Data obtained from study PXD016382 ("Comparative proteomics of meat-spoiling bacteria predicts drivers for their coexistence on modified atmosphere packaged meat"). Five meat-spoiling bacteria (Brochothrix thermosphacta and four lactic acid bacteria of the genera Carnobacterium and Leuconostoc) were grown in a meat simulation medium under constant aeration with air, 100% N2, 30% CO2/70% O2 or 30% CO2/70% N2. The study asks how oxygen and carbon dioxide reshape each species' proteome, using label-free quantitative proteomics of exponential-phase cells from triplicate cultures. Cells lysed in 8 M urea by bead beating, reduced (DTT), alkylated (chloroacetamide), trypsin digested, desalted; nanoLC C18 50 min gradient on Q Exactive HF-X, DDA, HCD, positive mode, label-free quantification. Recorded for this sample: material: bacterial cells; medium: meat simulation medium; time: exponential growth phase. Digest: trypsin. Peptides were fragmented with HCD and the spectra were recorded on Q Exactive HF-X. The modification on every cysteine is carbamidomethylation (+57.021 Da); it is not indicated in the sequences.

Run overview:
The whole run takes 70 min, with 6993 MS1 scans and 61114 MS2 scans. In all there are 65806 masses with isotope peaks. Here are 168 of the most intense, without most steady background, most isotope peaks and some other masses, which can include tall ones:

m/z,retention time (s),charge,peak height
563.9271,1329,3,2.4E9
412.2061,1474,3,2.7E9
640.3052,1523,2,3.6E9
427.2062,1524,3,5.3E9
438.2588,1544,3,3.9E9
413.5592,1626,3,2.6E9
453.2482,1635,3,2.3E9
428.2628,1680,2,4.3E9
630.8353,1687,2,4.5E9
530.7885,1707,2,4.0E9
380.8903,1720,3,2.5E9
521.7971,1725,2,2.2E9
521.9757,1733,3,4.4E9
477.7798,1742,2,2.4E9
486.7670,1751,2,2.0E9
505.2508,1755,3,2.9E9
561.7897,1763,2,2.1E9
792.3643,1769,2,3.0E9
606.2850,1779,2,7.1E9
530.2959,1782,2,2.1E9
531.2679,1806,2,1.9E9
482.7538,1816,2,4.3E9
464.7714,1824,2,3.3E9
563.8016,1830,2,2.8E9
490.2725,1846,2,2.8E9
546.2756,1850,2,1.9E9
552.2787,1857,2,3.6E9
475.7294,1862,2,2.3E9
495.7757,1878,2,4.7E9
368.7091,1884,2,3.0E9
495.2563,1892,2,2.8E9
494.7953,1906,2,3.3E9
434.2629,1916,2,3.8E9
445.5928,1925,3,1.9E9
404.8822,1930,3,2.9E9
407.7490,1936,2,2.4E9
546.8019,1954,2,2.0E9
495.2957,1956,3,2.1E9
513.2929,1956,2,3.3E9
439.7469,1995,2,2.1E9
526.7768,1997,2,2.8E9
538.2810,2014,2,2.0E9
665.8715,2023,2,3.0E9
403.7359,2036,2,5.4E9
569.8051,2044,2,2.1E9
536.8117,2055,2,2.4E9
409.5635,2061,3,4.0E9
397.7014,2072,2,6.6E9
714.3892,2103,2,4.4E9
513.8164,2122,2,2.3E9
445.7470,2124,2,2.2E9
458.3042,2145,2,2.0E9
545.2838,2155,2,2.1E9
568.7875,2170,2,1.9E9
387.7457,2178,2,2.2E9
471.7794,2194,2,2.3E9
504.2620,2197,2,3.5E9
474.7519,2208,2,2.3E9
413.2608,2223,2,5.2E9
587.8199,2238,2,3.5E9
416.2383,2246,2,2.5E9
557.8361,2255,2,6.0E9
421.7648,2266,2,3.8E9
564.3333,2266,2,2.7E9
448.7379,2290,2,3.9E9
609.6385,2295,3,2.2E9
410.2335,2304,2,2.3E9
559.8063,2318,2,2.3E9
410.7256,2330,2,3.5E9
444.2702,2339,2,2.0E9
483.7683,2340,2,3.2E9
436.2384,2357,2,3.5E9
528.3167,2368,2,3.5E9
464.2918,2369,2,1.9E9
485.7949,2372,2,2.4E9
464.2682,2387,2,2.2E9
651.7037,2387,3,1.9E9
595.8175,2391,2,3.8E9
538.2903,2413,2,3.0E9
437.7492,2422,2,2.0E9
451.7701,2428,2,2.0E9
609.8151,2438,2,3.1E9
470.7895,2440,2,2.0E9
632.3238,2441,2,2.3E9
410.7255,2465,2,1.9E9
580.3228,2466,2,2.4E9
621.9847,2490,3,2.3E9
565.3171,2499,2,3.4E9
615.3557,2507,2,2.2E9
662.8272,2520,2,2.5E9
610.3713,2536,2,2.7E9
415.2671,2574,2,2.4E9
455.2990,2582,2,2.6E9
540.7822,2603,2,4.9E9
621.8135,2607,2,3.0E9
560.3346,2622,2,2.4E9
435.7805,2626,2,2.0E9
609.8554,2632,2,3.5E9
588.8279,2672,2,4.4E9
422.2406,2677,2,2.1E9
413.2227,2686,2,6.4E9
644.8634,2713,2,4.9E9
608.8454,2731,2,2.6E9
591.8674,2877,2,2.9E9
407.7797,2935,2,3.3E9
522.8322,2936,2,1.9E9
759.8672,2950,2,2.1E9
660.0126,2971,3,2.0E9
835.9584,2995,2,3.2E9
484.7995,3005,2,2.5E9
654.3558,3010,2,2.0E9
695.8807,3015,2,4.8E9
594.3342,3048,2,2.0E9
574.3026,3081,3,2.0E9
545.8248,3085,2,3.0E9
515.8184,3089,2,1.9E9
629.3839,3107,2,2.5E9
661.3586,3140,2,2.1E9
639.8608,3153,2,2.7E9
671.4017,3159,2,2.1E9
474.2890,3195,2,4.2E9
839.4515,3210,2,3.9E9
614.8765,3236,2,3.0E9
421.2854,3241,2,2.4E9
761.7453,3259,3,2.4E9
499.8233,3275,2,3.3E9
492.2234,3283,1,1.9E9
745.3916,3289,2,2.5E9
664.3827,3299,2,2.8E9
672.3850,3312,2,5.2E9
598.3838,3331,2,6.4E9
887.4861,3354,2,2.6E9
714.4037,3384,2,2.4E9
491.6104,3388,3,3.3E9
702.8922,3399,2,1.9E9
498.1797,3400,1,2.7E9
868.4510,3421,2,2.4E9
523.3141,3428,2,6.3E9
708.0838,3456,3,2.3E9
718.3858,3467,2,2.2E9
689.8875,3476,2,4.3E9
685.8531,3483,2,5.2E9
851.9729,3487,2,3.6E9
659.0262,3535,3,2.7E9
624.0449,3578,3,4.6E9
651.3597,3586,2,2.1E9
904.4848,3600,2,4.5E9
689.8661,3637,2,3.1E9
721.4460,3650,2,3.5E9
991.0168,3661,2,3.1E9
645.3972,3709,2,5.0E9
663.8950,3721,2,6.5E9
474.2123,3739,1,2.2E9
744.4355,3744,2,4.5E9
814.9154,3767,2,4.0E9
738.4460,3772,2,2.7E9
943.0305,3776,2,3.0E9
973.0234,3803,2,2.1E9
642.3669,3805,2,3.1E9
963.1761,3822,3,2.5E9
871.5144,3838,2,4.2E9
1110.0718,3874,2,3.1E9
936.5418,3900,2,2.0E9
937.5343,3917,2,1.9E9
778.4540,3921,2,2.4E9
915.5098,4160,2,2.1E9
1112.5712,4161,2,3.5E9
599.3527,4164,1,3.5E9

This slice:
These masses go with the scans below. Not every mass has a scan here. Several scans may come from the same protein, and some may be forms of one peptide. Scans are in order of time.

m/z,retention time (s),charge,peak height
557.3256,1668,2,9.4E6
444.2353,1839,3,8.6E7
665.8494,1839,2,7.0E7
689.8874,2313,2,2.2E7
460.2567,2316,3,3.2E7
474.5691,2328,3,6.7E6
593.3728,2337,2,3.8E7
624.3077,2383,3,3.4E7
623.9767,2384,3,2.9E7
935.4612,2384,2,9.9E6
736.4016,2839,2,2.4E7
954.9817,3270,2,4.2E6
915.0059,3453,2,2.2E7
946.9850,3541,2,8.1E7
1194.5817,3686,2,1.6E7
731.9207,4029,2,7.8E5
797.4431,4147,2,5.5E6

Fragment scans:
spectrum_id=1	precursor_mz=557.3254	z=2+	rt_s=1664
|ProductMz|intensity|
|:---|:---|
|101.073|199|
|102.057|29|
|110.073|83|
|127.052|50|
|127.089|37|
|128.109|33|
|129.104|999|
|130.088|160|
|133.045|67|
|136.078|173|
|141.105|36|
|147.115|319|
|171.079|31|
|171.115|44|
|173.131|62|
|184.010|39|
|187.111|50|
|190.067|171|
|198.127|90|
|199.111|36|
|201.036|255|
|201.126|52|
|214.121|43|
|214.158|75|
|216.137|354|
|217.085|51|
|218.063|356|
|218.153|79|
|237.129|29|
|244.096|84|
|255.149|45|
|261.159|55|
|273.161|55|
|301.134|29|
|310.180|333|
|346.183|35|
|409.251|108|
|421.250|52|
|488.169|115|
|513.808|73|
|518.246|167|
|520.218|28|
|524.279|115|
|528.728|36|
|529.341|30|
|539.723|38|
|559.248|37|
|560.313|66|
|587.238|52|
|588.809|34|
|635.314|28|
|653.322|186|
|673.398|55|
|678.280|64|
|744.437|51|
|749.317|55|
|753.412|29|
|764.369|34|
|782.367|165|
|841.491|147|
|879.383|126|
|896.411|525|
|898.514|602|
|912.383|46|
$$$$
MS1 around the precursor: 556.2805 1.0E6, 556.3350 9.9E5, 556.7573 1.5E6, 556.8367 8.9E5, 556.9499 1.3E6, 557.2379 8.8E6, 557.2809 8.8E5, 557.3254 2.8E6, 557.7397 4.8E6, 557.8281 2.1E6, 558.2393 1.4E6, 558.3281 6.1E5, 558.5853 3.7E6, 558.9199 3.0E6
Proposed sequence: SKGPAINEVAK
Conf.: high
Assigned peaks: 129.104: y(1)-H2O, 898.514: y(9), 216.137: b(2), 147.115: y(1), 130.088: y(1)-NH3, 841.491: y(8), 198.127: b(2)-H2O, 218.153: y(2), 513.808: y(10)^2, 560.313: y(5), 273.161: b(3), 673.398: y(6), 421.250: y(8)^2, 201.126: y(2)-NH3, 744.437: y(7), 255.149: b(3)-H2O, 199.111: b(2)-NH3, 102.057: imm(E)
Probable co-eluting peptide: GCNEEDVYK/2 at m/z 557.24, with 218.063: b(2), 310.180: y(2), 409.251: y(3), 524.279: y(4), 653.322: y(5), 782.367: y(6), 896.411: y(7)

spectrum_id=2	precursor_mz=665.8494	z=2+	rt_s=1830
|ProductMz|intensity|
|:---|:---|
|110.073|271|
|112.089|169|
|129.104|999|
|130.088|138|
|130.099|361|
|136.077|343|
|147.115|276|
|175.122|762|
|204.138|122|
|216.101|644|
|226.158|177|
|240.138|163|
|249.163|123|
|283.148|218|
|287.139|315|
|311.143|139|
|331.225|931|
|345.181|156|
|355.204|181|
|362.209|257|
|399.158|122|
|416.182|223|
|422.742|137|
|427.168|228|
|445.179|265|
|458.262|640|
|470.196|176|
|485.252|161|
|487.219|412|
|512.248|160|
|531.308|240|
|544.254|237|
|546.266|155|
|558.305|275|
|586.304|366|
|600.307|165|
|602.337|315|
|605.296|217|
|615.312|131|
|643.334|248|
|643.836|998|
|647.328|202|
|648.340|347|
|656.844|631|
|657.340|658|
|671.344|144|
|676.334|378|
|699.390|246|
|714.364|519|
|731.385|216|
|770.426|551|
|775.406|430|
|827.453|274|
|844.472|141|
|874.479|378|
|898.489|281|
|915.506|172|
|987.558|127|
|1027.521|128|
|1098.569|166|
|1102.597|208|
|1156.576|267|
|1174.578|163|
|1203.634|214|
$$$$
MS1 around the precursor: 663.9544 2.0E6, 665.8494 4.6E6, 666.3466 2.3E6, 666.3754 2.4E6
Proposed sequence: TNAEAIAEAERR
Conf.: high
Assigned peaks: 331.225: y(2), 175.122: y(1), 657.340: p-NH3^2, 216.101: b(2), 458.262: y(8)^2, 656.844: p-H2O^2, 714.364: y(6)-NH3, 487.219: b(5), 287.139: b(3), 898.489: y(8)-NH3, 558.305: y(10)^2, 827.453: y(7)-NH3, 1156.576: b(11), 531.308: y(4), 416.182: b(4), 731.385: y(6), 470.196: b(5)-NH3, 915.506: y(8), 112.089: imm(R-NH3), 1098.569: y(10)-NH3, 600.307: b(6), 671.344: b(7), 844.472: y(7), 422.742: y(7)^2, 1027.521: y(9)-NH3, 399.158: b(4)-NH3
Probable co-eluting peptide: KTDIVVAGADAGSK/2 at m/z 666.37, with 147.115: y(1), 345.181: b(3), 362.209: y(4), 605.296: y(7), 676.334: y(8), 775.406: y(9), 874.479: y(10), 987.558: y(11), 1203.634: y(13)

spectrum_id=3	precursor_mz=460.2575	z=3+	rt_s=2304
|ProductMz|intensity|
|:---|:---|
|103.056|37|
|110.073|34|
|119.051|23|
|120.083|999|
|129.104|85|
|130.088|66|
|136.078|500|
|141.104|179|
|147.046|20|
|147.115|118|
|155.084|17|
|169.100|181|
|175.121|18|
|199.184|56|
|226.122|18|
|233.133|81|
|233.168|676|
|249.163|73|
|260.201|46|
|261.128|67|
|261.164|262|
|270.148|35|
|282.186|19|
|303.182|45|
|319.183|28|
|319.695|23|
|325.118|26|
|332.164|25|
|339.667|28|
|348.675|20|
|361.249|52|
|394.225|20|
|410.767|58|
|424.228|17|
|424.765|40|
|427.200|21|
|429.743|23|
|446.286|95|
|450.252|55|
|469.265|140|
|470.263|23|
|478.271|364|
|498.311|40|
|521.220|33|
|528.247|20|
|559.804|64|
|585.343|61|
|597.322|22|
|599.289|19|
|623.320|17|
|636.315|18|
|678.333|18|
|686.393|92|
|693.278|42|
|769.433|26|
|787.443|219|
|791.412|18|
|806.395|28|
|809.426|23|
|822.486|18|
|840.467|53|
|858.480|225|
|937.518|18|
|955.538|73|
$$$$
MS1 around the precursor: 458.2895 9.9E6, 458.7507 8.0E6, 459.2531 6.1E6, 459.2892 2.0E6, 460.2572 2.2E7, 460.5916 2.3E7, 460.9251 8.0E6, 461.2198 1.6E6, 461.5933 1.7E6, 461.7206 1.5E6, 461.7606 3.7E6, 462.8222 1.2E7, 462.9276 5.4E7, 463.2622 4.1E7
Proposed sequence: FLYPATTSHTLK
Conf.: high
Assigned peaks: 120.083: imm(F), 233.168: a(2), 136.078: imm(Y), 478.271: y(9)^2, 261.164: b(2), 858.480: y(8), 787.443: y(7), 169.100: int. PA, 141.104: int. PA-CO, 469.265: y(9)-H2O^2, 147.115: y(1), 686.393: y(6), 129.104: y(1)-H2O, 233.133: int. YP-CO, 955.538: y(9), 261.128: int. YP, 130.088: y(1)-NH3, 559.804: y(10)^2, 585.343: y(5), 840.467: y(8)-H2O, 361.249: y(3), 260.201: y(2), 498.311: y(4), 270.148: int. PAT, 110.073: imm(H), 319.183: y(9)^3, 769.433: y(7)-H2O, 332.164: int. YPA, 429.743: y(8)^2, 427.200: int. TTSH, 394.225: y(7)^2, 937.518: y(9)-H2O, 424.228: b(3)

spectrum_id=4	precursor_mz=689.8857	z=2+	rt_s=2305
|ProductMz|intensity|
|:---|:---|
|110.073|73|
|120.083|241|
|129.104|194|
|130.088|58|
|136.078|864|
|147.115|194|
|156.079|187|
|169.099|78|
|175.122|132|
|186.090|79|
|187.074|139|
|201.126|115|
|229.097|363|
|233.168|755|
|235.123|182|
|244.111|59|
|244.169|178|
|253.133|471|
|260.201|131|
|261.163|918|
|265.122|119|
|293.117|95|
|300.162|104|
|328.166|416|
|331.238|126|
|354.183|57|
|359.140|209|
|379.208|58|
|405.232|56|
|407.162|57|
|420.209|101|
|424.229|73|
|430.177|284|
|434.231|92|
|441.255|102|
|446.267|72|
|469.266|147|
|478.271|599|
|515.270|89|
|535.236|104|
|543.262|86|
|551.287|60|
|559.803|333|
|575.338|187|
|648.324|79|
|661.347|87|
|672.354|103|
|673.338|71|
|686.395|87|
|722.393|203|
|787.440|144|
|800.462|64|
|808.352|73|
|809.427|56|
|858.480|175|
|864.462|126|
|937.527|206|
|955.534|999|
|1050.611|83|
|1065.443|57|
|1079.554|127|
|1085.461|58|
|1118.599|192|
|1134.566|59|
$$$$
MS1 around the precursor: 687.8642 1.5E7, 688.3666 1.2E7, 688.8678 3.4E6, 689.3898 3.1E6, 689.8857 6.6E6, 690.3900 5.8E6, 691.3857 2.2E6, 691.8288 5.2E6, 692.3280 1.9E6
Same neutral mass as scan 3, in a different charge state and at about the same time. Shared peaks include scan 3's y(1), y(2), y(6), y(7), y(8), y(9), y(9)^2 and y(10)^2.
Proposed sequence: FLYPATTSHTLK
Conf.: fairly high
Assigned peaks: 955.534: y(9), 261.163: b(2), 136.078: imm(Y), 233.168: a(2), 478.271: y(9)^2, 559.803: y(10)^2, 120.083: imm(F), 937.527: y(9)-H2O, 147.115: y(1), 129.104: y(1)-H2O, 1118.599: y(10), 858.480: y(8), 469.266: y(9)-H2O^2, 787.440: y(7), 260.201: y(2), 686.395: y(6), 169.099: int. PA, 110.073: imm(H), 424.229: b(3), 551.287: y(10)-NH3^2, 130.088: y(1)-NH3

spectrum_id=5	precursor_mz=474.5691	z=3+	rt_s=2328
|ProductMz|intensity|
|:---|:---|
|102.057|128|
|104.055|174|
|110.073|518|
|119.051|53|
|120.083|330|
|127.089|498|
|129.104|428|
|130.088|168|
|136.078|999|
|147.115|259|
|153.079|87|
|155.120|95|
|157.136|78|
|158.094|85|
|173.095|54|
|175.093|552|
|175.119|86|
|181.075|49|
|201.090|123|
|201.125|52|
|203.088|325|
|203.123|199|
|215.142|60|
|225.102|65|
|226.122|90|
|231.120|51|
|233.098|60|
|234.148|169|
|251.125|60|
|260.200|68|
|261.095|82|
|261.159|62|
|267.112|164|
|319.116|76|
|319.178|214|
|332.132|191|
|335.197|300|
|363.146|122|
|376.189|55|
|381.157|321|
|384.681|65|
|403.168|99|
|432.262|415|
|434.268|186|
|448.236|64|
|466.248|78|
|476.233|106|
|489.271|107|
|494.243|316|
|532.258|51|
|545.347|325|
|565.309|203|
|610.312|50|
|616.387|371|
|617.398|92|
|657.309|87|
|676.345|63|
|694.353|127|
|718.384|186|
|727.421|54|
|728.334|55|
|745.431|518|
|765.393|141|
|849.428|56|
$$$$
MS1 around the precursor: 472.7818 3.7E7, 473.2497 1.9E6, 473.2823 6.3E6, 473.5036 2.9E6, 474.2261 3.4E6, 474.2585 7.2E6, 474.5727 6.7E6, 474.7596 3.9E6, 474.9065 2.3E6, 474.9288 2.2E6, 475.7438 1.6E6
Proposed sequence: EHNIYAEMVTSK
Conf.: high
Assigned peaks: 136.078: imm(Y), 110.073: imm(H), 129.104: y(1)-H2O, 381.157: b(3), 494.243: b(4), 335.197: y(3), 147.115: y(1), 565.309: y(5), 203.123: int. MV-CO, 434.268: y(4), 104.055: imm(M), 234.148: y(2), 130.088: y(1)-NH3, 267.112: b(2), 765.393: y(7), 102.057: a(1), 694.353: y(6), 201.090: int. AE, 363.146: b(3)-H2O, 476.233: b(4)-H2O, 657.309: b(5), 261.095: int. EM, 466.248: a(4), 676.345: y(6)-H2O, 233.098: int. EM-CO, 173.095: int. AE-CO, 201.125: int. VT, 231.120: int. MV
Probable co-eluting peptide: AMEAIISGR/2 at m/z 474.26, with 203.088: b(2), 319.178: y(3), 332.132: b(3), 403.168: b(4), 432.262: y(4), 545.347: y(5), 616.387: y(6), 745.431: y(7)

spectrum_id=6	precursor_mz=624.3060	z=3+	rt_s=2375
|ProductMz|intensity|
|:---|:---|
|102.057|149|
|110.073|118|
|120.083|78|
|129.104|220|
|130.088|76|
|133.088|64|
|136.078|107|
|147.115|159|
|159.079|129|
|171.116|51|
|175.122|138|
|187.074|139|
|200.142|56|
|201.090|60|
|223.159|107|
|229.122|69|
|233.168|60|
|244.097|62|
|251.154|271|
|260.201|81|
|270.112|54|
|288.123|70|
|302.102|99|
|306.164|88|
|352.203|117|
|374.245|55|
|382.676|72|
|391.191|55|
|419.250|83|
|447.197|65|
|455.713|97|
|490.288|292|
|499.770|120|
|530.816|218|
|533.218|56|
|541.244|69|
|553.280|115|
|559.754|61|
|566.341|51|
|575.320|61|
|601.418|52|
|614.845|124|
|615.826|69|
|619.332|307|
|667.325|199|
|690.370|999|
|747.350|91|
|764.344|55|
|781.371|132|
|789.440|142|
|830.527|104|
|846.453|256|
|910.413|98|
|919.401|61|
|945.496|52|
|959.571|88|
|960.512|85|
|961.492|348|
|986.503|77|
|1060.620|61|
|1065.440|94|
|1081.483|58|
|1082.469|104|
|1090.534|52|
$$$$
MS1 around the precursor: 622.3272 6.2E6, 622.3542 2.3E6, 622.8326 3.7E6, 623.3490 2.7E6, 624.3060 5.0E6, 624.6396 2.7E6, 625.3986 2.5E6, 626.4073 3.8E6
Proposed sequence: HLTSNNNEN(deam)GVAEAIMR
Conf.: fairly high
Assigned peaks: 690.370: y(6), 961.492: y(9), 619.332: y(5), 490.288: y(4), 251.154: b(2), 667.325: b(6), 102.057: imm(E), 789.440: y(7), 175.122: y(1), 781.371: b(7), 110.073: imm(H), 352.203: b(3), 553.280: b(5), 223.159: a(2), 1082.469: b(10), 302.102: int. EN(deam)G, 910.413: b(8), 455.713: b(8)^2, 1065.440: b(10)-NH3, 306.164: y(2), 419.250: y(3), 382.676: b(7)-NH3^2, 447.197: b(8)-NH3^2, 244.097: int. NE, 201.090: int. AE, 533.218: b(10)-NH3^2, 391.191: b(7)^2, 764.344: b(7)-NH3, 1090.534: y(10), 171.116: int. VA

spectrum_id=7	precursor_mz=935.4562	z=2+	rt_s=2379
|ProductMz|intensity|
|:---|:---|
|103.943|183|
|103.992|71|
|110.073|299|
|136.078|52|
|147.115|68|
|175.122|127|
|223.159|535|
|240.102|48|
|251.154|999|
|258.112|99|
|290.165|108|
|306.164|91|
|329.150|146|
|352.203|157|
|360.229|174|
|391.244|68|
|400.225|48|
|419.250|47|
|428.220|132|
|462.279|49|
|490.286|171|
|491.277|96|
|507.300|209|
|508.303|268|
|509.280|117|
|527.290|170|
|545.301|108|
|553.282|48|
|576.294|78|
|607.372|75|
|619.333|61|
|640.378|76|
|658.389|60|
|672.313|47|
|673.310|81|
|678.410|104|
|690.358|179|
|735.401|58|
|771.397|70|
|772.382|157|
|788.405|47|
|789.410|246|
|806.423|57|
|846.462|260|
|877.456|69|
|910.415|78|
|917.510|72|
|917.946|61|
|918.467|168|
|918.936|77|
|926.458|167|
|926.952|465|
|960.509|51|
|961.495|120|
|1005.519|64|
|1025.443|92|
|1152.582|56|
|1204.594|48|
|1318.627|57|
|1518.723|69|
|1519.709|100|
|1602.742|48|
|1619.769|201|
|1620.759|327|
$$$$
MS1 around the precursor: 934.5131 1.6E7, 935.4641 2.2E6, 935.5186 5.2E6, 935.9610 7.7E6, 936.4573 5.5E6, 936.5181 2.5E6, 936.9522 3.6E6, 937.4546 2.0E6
Against scan 6, the neutral mass is about 1.00 Da lighter. Recurring here: that scan's b(3), b(5), b(8), y(1), y(2), y(3), y(4) and y(5). Shifted by that mass: that scan's y(9) to 960.509.
Proposed sequence: HLTSNNNENGVAEAIMR
Conf.: fairly high
Assigned peaks: 251.154: b(2), 223.159: a(2), 926.952: p-NH3^2, 1620.759: y(15) M+1, 110.073: imm(H), 846.462: y(8), 1619.769: y(15), 490.286: y(4), 926.458: p-H2O^2, 352.203: b(3), 175.122: y(1), 306.164: y(2), 910.415: b(8), 1518.723: y(14), 619.333: y(5), 960.509: y(9), 553.282: b(5), 1602.742: y(15)-NH3, 419.250: y(3)

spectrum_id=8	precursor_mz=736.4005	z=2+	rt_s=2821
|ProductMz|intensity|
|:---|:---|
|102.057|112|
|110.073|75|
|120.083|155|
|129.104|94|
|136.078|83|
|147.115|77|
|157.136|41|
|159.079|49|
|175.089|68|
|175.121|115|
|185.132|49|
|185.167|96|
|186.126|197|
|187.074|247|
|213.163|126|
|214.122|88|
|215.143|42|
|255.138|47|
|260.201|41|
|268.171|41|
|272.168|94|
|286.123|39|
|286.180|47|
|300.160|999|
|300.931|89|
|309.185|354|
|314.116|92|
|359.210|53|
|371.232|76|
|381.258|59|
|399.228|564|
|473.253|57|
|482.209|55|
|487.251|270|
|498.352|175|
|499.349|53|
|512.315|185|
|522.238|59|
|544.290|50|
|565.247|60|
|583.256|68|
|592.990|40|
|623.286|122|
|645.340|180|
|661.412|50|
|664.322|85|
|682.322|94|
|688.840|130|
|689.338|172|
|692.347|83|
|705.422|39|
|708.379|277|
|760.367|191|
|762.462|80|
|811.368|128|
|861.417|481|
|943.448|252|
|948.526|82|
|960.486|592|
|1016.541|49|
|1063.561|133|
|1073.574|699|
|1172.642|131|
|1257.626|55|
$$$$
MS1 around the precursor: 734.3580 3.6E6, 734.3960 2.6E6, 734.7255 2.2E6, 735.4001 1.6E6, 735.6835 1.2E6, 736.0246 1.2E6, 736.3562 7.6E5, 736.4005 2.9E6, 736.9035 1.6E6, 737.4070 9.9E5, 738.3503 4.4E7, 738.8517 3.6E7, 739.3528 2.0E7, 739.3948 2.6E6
Proposed sequence: DALVIVTDTANSPR
Conf.: high
Assigned peaks: 300.160: b(3), 1073.574: y(10), 960.486: y(9), 399.228: b(4), 861.417: y(8), 187.074: b(2), 760.367: y(7), 512.315: b(5), 645.340: y(6), 1172.642: y(11), 213.163: int. LV, 175.121: y(1), 185.167: int. LV-CO, 371.232: a(4), 473.253: y(4), 359.210: y(3), 544.290: y(5), 159.079: a(2), 185.132: int. AL, 157.136: int. AL-CO

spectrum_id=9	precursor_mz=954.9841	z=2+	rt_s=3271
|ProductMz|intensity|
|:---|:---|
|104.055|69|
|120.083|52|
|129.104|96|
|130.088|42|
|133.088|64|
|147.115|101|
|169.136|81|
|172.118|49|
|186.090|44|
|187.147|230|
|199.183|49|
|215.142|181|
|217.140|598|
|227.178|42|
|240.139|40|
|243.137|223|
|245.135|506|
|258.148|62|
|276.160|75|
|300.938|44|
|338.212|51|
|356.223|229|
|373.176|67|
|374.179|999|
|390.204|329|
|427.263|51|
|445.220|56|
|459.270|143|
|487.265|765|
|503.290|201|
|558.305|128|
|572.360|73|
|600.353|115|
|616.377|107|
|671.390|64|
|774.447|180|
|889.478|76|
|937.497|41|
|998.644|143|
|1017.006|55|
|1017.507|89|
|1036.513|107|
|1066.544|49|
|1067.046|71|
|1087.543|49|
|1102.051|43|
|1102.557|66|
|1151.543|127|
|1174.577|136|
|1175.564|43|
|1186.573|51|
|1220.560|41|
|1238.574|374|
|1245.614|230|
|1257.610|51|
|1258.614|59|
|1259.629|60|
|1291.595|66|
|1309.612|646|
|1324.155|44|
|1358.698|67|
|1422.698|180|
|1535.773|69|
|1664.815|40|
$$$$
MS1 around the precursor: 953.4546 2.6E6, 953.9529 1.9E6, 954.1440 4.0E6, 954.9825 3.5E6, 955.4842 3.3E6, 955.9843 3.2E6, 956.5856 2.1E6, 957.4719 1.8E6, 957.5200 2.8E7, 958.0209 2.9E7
Proposed sequence: MIELIASDM(ox)DGTLLNEK
Conf.: high
Assigned peaks: 374.179: b(3), 487.265: b(4), 1309.612: y(12), 217.140: a(2), 245.135: b(2), 1238.574: y(11), 390.204: y(3), 187.147: int. TL-CO, 1245.614: y(12)-CH4SO, 356.223: int. IEL, 243.137: int. IE, 503.290: y(4), 215.142: int. TL, 1422.698: y(13), 774.447: y(7), 459.270: a(4), 1174.577: y(11)-CH4SO, 1151.543: y(10), 600.353: b(5), 1036.513: y(9), 616.377: y(5), 147.115: y(1), 129.104: y(1)-H2O, 889.478: y(8), 276.160: y(2), 572.360: a(5), 1535.773: y(14), 104.055: imm(M), 373.176: y(3)-NH3, 1358.698: y(13)-CH4SO, 1291.595: y(12)-H2O, 671.390: b(6), 258.148: y(2)-H2O, 338.212: int. IEL-H2O, 427.263: int. ELIA, 199.183: int. LI-CO, 1087.543: y(10)-CH4SO, 130.088: y(1)-NH3, 227.178: int. LI, 1220.560: y(11)-H2O, 1664.815: y(15)

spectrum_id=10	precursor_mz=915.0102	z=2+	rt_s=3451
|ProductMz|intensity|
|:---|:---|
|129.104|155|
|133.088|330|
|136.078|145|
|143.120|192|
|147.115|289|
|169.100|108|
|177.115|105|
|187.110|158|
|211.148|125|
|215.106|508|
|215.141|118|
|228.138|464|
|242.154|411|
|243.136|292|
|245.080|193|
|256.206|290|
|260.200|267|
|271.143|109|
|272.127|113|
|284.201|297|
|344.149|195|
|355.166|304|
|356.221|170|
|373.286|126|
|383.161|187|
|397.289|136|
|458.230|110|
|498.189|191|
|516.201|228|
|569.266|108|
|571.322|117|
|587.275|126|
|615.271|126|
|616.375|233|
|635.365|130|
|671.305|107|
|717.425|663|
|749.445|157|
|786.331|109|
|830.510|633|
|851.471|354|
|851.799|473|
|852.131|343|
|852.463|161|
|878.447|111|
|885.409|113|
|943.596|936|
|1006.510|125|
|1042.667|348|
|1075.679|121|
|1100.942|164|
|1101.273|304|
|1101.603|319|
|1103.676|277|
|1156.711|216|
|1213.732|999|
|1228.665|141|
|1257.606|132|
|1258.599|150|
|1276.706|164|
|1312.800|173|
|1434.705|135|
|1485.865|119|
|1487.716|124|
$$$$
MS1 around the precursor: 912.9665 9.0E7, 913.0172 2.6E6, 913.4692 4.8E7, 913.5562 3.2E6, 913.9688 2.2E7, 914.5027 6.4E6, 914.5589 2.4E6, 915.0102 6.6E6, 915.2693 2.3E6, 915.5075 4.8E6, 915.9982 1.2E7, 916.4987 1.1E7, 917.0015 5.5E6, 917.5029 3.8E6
Proposed sequence: VDEN(deam)GVGNVLLTNEILK via the M+1 peak
Conf.: fairly high
Assigned peaks: 1213.732: y(11), 943.596: y(8), 717.425: y(6), 830.510: y(7), 215.106: b(2), 1042.667: y(9), 243.136: int. EI, 147.115: y(1), 260.200: y(2), 616.375: y(5), 516.201: b(5), 1156.711: y(10), 344.149: b(3), 245.080: int. DE, 498.189: b(5)-H2O, 1312.800: y(12), 356.221: int. EIL, 187.110: a(2), 129.104: y(1)-H2O, 615.271: b(6), 373.286: y(3), 587.275: a(6), 215.141: int. LT, 885.409: b(9), 272.127: int. N(deam)GV, 458.230: int. LTNE, 786.331: b(8), 271.143: int. VGN

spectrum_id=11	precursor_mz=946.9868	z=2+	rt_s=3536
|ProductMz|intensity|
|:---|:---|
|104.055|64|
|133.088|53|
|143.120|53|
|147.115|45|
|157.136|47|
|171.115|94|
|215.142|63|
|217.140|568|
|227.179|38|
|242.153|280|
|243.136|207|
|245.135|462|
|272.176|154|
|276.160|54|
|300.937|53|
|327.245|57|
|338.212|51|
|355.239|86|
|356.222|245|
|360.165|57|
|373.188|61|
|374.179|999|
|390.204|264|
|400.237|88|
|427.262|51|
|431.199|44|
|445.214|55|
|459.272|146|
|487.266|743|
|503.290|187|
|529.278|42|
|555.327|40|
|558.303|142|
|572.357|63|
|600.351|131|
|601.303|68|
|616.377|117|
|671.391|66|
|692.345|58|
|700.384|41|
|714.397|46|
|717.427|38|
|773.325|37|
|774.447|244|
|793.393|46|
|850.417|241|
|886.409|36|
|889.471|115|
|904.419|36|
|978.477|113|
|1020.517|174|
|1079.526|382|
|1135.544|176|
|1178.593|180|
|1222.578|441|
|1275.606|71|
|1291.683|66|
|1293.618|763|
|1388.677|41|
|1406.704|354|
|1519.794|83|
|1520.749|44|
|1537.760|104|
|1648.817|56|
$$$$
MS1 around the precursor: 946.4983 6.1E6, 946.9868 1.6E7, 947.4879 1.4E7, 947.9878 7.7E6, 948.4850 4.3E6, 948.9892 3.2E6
Compared with scan 9, this peptide measures about 15.99 Da lighter. Recurring here: scan 9's b(6), y(1), y(2), y(3), y(4), y(5), y(7) and y(8). Moved by the same mass: that scan's y(9) to 1020.517, y(10) to 1135.544, y(11) to 1222.578, y(12) to 1293.618, y(13) to 1406.704.
Proposed sequence: MIELIASDMDGTLLNEK
Conf.: high
Assigned peaks: 374.179: b(3), 1293.618: y(12), 487.266: b(4), 217.140: a(2), 245.135: b(2), 1222.578: y(11), 1406.704: y(13), 390.204: y(3), 356.222: int. IEL, 774.447: y(7), 243.136: int. IE, 503.290: y(4), 1135.544: y(10), 1020.517: y(9), 459.272: a(4), 600.351: b(5), 616.377: y(5), 889.471: y(8), 1519.794: y(14), 1275.606: y(12)-H2O, 671.391: b(6), 104.055: imm(M), 215.142: int. TL, 572.357: a(5), 276.160: y(2), 427.262: int. ELIA, 338.212: int. IEL-H2O, 147.115: y(1), 227.179: int. LI, 717.427: y(6)
Probable co-eluting peptide: GIAIMDLVTQGTYEQPR/2 at m/z 946.50, with 171.115: b(2), 242.153: b(3), 272.176: y(2), 355.239: b(4), 400.237: y(3), 529.278: y(4), 692.345: y(5), 714.397: b(7), 793.393: y(6), 850.417: y(7), 978.477: y(8), 1079.526: y(9), 1178.593: y(10), 1291.683: y(11), 1537.760: y(13)

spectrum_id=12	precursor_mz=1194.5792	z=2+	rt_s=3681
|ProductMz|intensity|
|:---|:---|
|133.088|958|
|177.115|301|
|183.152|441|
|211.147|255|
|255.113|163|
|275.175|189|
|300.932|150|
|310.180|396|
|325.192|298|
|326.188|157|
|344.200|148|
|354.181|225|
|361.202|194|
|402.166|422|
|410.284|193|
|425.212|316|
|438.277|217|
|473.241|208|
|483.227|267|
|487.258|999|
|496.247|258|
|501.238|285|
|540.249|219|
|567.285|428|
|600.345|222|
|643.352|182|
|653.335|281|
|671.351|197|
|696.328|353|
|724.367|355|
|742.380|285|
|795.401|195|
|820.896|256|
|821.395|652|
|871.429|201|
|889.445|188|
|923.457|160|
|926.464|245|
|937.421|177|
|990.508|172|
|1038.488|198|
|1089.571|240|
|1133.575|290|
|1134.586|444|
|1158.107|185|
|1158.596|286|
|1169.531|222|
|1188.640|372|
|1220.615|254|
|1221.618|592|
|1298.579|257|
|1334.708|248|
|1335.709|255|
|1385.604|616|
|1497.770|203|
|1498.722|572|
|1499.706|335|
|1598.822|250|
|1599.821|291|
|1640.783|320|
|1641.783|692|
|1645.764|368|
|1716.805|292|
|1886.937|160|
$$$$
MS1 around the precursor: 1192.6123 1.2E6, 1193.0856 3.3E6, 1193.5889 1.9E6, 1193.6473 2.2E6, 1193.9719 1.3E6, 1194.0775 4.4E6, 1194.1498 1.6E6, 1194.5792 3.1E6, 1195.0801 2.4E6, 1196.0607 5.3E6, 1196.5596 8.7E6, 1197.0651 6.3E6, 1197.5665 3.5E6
Proposed sequence: AGGSVEGLAFLSEMDQVEAADYK via the M+1 peak
Conf.: high
Assigned peaks: 1385.604: y(12), 567.285: y(5), 310.180: y(2), 1645.764: y(14), 724.367: b(9)-H2O, 696.328: y(6), 425.212: y(3), 1716.805: y(15), 501.238: b(6), 742.380: b(9), 653.335: b(8)-H2O, 483.227: b(6)-H2O, 496.247: y(4), 1298.579: y(11), 1089.571: b(12), 354.181: b(5)-H2O, 1169.531: y(10), 540.249: b(7)-H2O, 473.241: a(6), 1038.488: y(9), 671.351: b(8), 795.401: y(7), 889.445: b(10), 643.352: a(8), 255.113: b(4)-H2O, 923.457: y(8)

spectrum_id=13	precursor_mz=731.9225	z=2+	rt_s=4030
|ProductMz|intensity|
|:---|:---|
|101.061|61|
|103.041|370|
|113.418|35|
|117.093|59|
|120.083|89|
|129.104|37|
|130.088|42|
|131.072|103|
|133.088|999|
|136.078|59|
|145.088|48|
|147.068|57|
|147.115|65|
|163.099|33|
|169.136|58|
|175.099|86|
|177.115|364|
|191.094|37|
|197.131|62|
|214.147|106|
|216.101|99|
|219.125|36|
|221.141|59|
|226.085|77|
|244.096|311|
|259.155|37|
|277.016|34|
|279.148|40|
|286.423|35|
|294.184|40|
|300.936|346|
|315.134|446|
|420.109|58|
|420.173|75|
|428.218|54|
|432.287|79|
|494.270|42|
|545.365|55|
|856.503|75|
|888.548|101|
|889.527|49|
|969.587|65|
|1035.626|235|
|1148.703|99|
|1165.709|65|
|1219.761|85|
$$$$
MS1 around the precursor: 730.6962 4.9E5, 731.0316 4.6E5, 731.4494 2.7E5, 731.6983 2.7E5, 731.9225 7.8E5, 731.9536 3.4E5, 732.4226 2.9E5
Proposed sequence: NEAIFTEILTAIK
Conf.: high
Assigned peaks: 315.134: b(3), 244.096: b(2), 1035.626: y(9), 888.548: y(8), 216.101: a(2), 1148.703: y(10), 120.083: imm(F), 1219.761: y(11), 432.287: y(4), 226.085: b(2)-H2O, 147.115: y(1), 545.365: y(5), 428.218: b(4), 130.088: y(1)-NH3, 129.104: y(1)-H2O

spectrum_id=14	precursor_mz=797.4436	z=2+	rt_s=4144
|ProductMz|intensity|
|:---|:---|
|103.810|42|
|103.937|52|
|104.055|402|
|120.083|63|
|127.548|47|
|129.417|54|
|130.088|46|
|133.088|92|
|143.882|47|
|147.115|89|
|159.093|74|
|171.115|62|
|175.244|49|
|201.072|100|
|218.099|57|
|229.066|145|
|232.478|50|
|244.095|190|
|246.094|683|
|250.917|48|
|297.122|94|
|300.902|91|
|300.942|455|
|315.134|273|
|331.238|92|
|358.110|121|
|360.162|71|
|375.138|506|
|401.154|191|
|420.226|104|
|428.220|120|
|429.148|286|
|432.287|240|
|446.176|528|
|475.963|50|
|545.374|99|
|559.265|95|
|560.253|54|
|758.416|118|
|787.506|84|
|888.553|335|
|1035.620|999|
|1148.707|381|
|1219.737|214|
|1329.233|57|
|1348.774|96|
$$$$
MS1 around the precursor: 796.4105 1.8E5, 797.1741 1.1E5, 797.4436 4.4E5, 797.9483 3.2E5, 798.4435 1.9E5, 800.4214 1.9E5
Compared with scan 13, the neutral mass is about 131.04 Da heavier. Recurring here: scan 13's y(1), y(4), y(5), y(8), y(9), y(10) and y(11). Shifted by that mass: that scan's b(2) to 375.138 (b(3) here), b(3) to 446.176 (b(4) here), b(4) to 559.265 (b(5) here).
Proposed sequence: MNEAIFTEILTAIK
Conf.: high
Assigned peaks: 1035.620: y(9), 246.094: b(2), 446.176: b(4), 375.138: b(3), 104.055: imm(M), 1148.707: y(10), 888.553: y(8), 429.148: b(4)-NH3, 315.134: int. NEA, 432.287: y(4), 1219.737: y(11), 244.095: int. NE, 229.066: b(2)-NH3, 358.110: b(3)-NH3, 428.220: int. NEAI, 545.374: y(5), 559.265: b(5), 297.122: int. NEA-H2O, 331.238: y(3), 147.115: y(1), 787.506: y(7), 120.083: imm(F), 218.099: a(2), 130.088: y(1)-NH3

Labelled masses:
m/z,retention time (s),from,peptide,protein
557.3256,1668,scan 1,SKGPAINEVAK,DHH family phosphoesterase (A0A7Z8CWL4)
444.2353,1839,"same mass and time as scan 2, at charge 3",TNAEAIAEAERR,Cof-type HAD-IIB family hydrolase (A0A2R8A337)
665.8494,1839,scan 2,TNAEAIAEAERR,Cof-type HAD-IIB family hydrolase (A0A2R8A337)
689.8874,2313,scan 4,FLYPATTSHTLK,DHH family phosphoesterase (A0A7Z8CWL4)
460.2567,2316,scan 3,FLYPATTSHTLK,DHH family phosphoesterase (A0A7Z8CWL4)
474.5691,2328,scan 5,EHNIYAEMVTSK,Cof-type HAD-IIB family hydrolase (A0A2R8A337)
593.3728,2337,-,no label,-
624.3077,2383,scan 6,HLTSNNNEN(deam)GVAEAIMR,Cof-type HAD-IIB family hydrolase (A0A2R8A337)
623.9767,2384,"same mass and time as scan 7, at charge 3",HLTSNNNENGVAEAIMR,Cof-type HAD-IIB family hydrolase (A0A2R8A337)
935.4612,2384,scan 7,HLTSNNNENGVAEAIMR,Cof-type HAD-IIB family hydrolase (A0A2R8A337)
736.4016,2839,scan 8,DALVIVTDTANSPR,DHH family phosphoesterase (A0A7Z8CWL4)
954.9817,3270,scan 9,MIELIASDM(ox)DGTLLNEK,Cof-type HAD-IIB family hydrolase (A0A2R8A337)
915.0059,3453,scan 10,VDEN(deam)GVGNVLLTNEILK via the M+1 peak,DHH family phosphoesterase (A0A7Z8CWL4)
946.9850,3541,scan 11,MIELIASDMDGTLLNEK,Cof-type HAD-IIB family hydrolase (A0A2R8A337)
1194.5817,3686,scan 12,AGGSVEGLAFLSEMDQVEAADYK via the M+1 peak,DHH family phosphoesterase (A0A7Z8CWL4)
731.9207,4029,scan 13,NEAIFTEILTAIK,DHH family phosphoesterase (A0A7Z8CWL4)
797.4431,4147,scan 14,MNEAIFTEILTAIK,DHH family phosphoesterase (A0A7Z8CWL4)

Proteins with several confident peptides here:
- Scans 1, 3, 4, 8, 10, 12, 13 and 14: 7 peptides of DHH family phosphoesterase (CKN69_12335, A0A7Z8CWL4). These scans cover residues 1-14, 54-90, 163-174, 213-229 and 271-281 of its 318 residues.
- Scans 2, 5, 6, 7, 9 and 11: 4 peptides of Cof-type HAD-IIB family hydrolase (CKN69_07005, A0A2R8A337). These scans cover residues 1-17, 23-34, 97-108 and 267-283 of its 289 residues.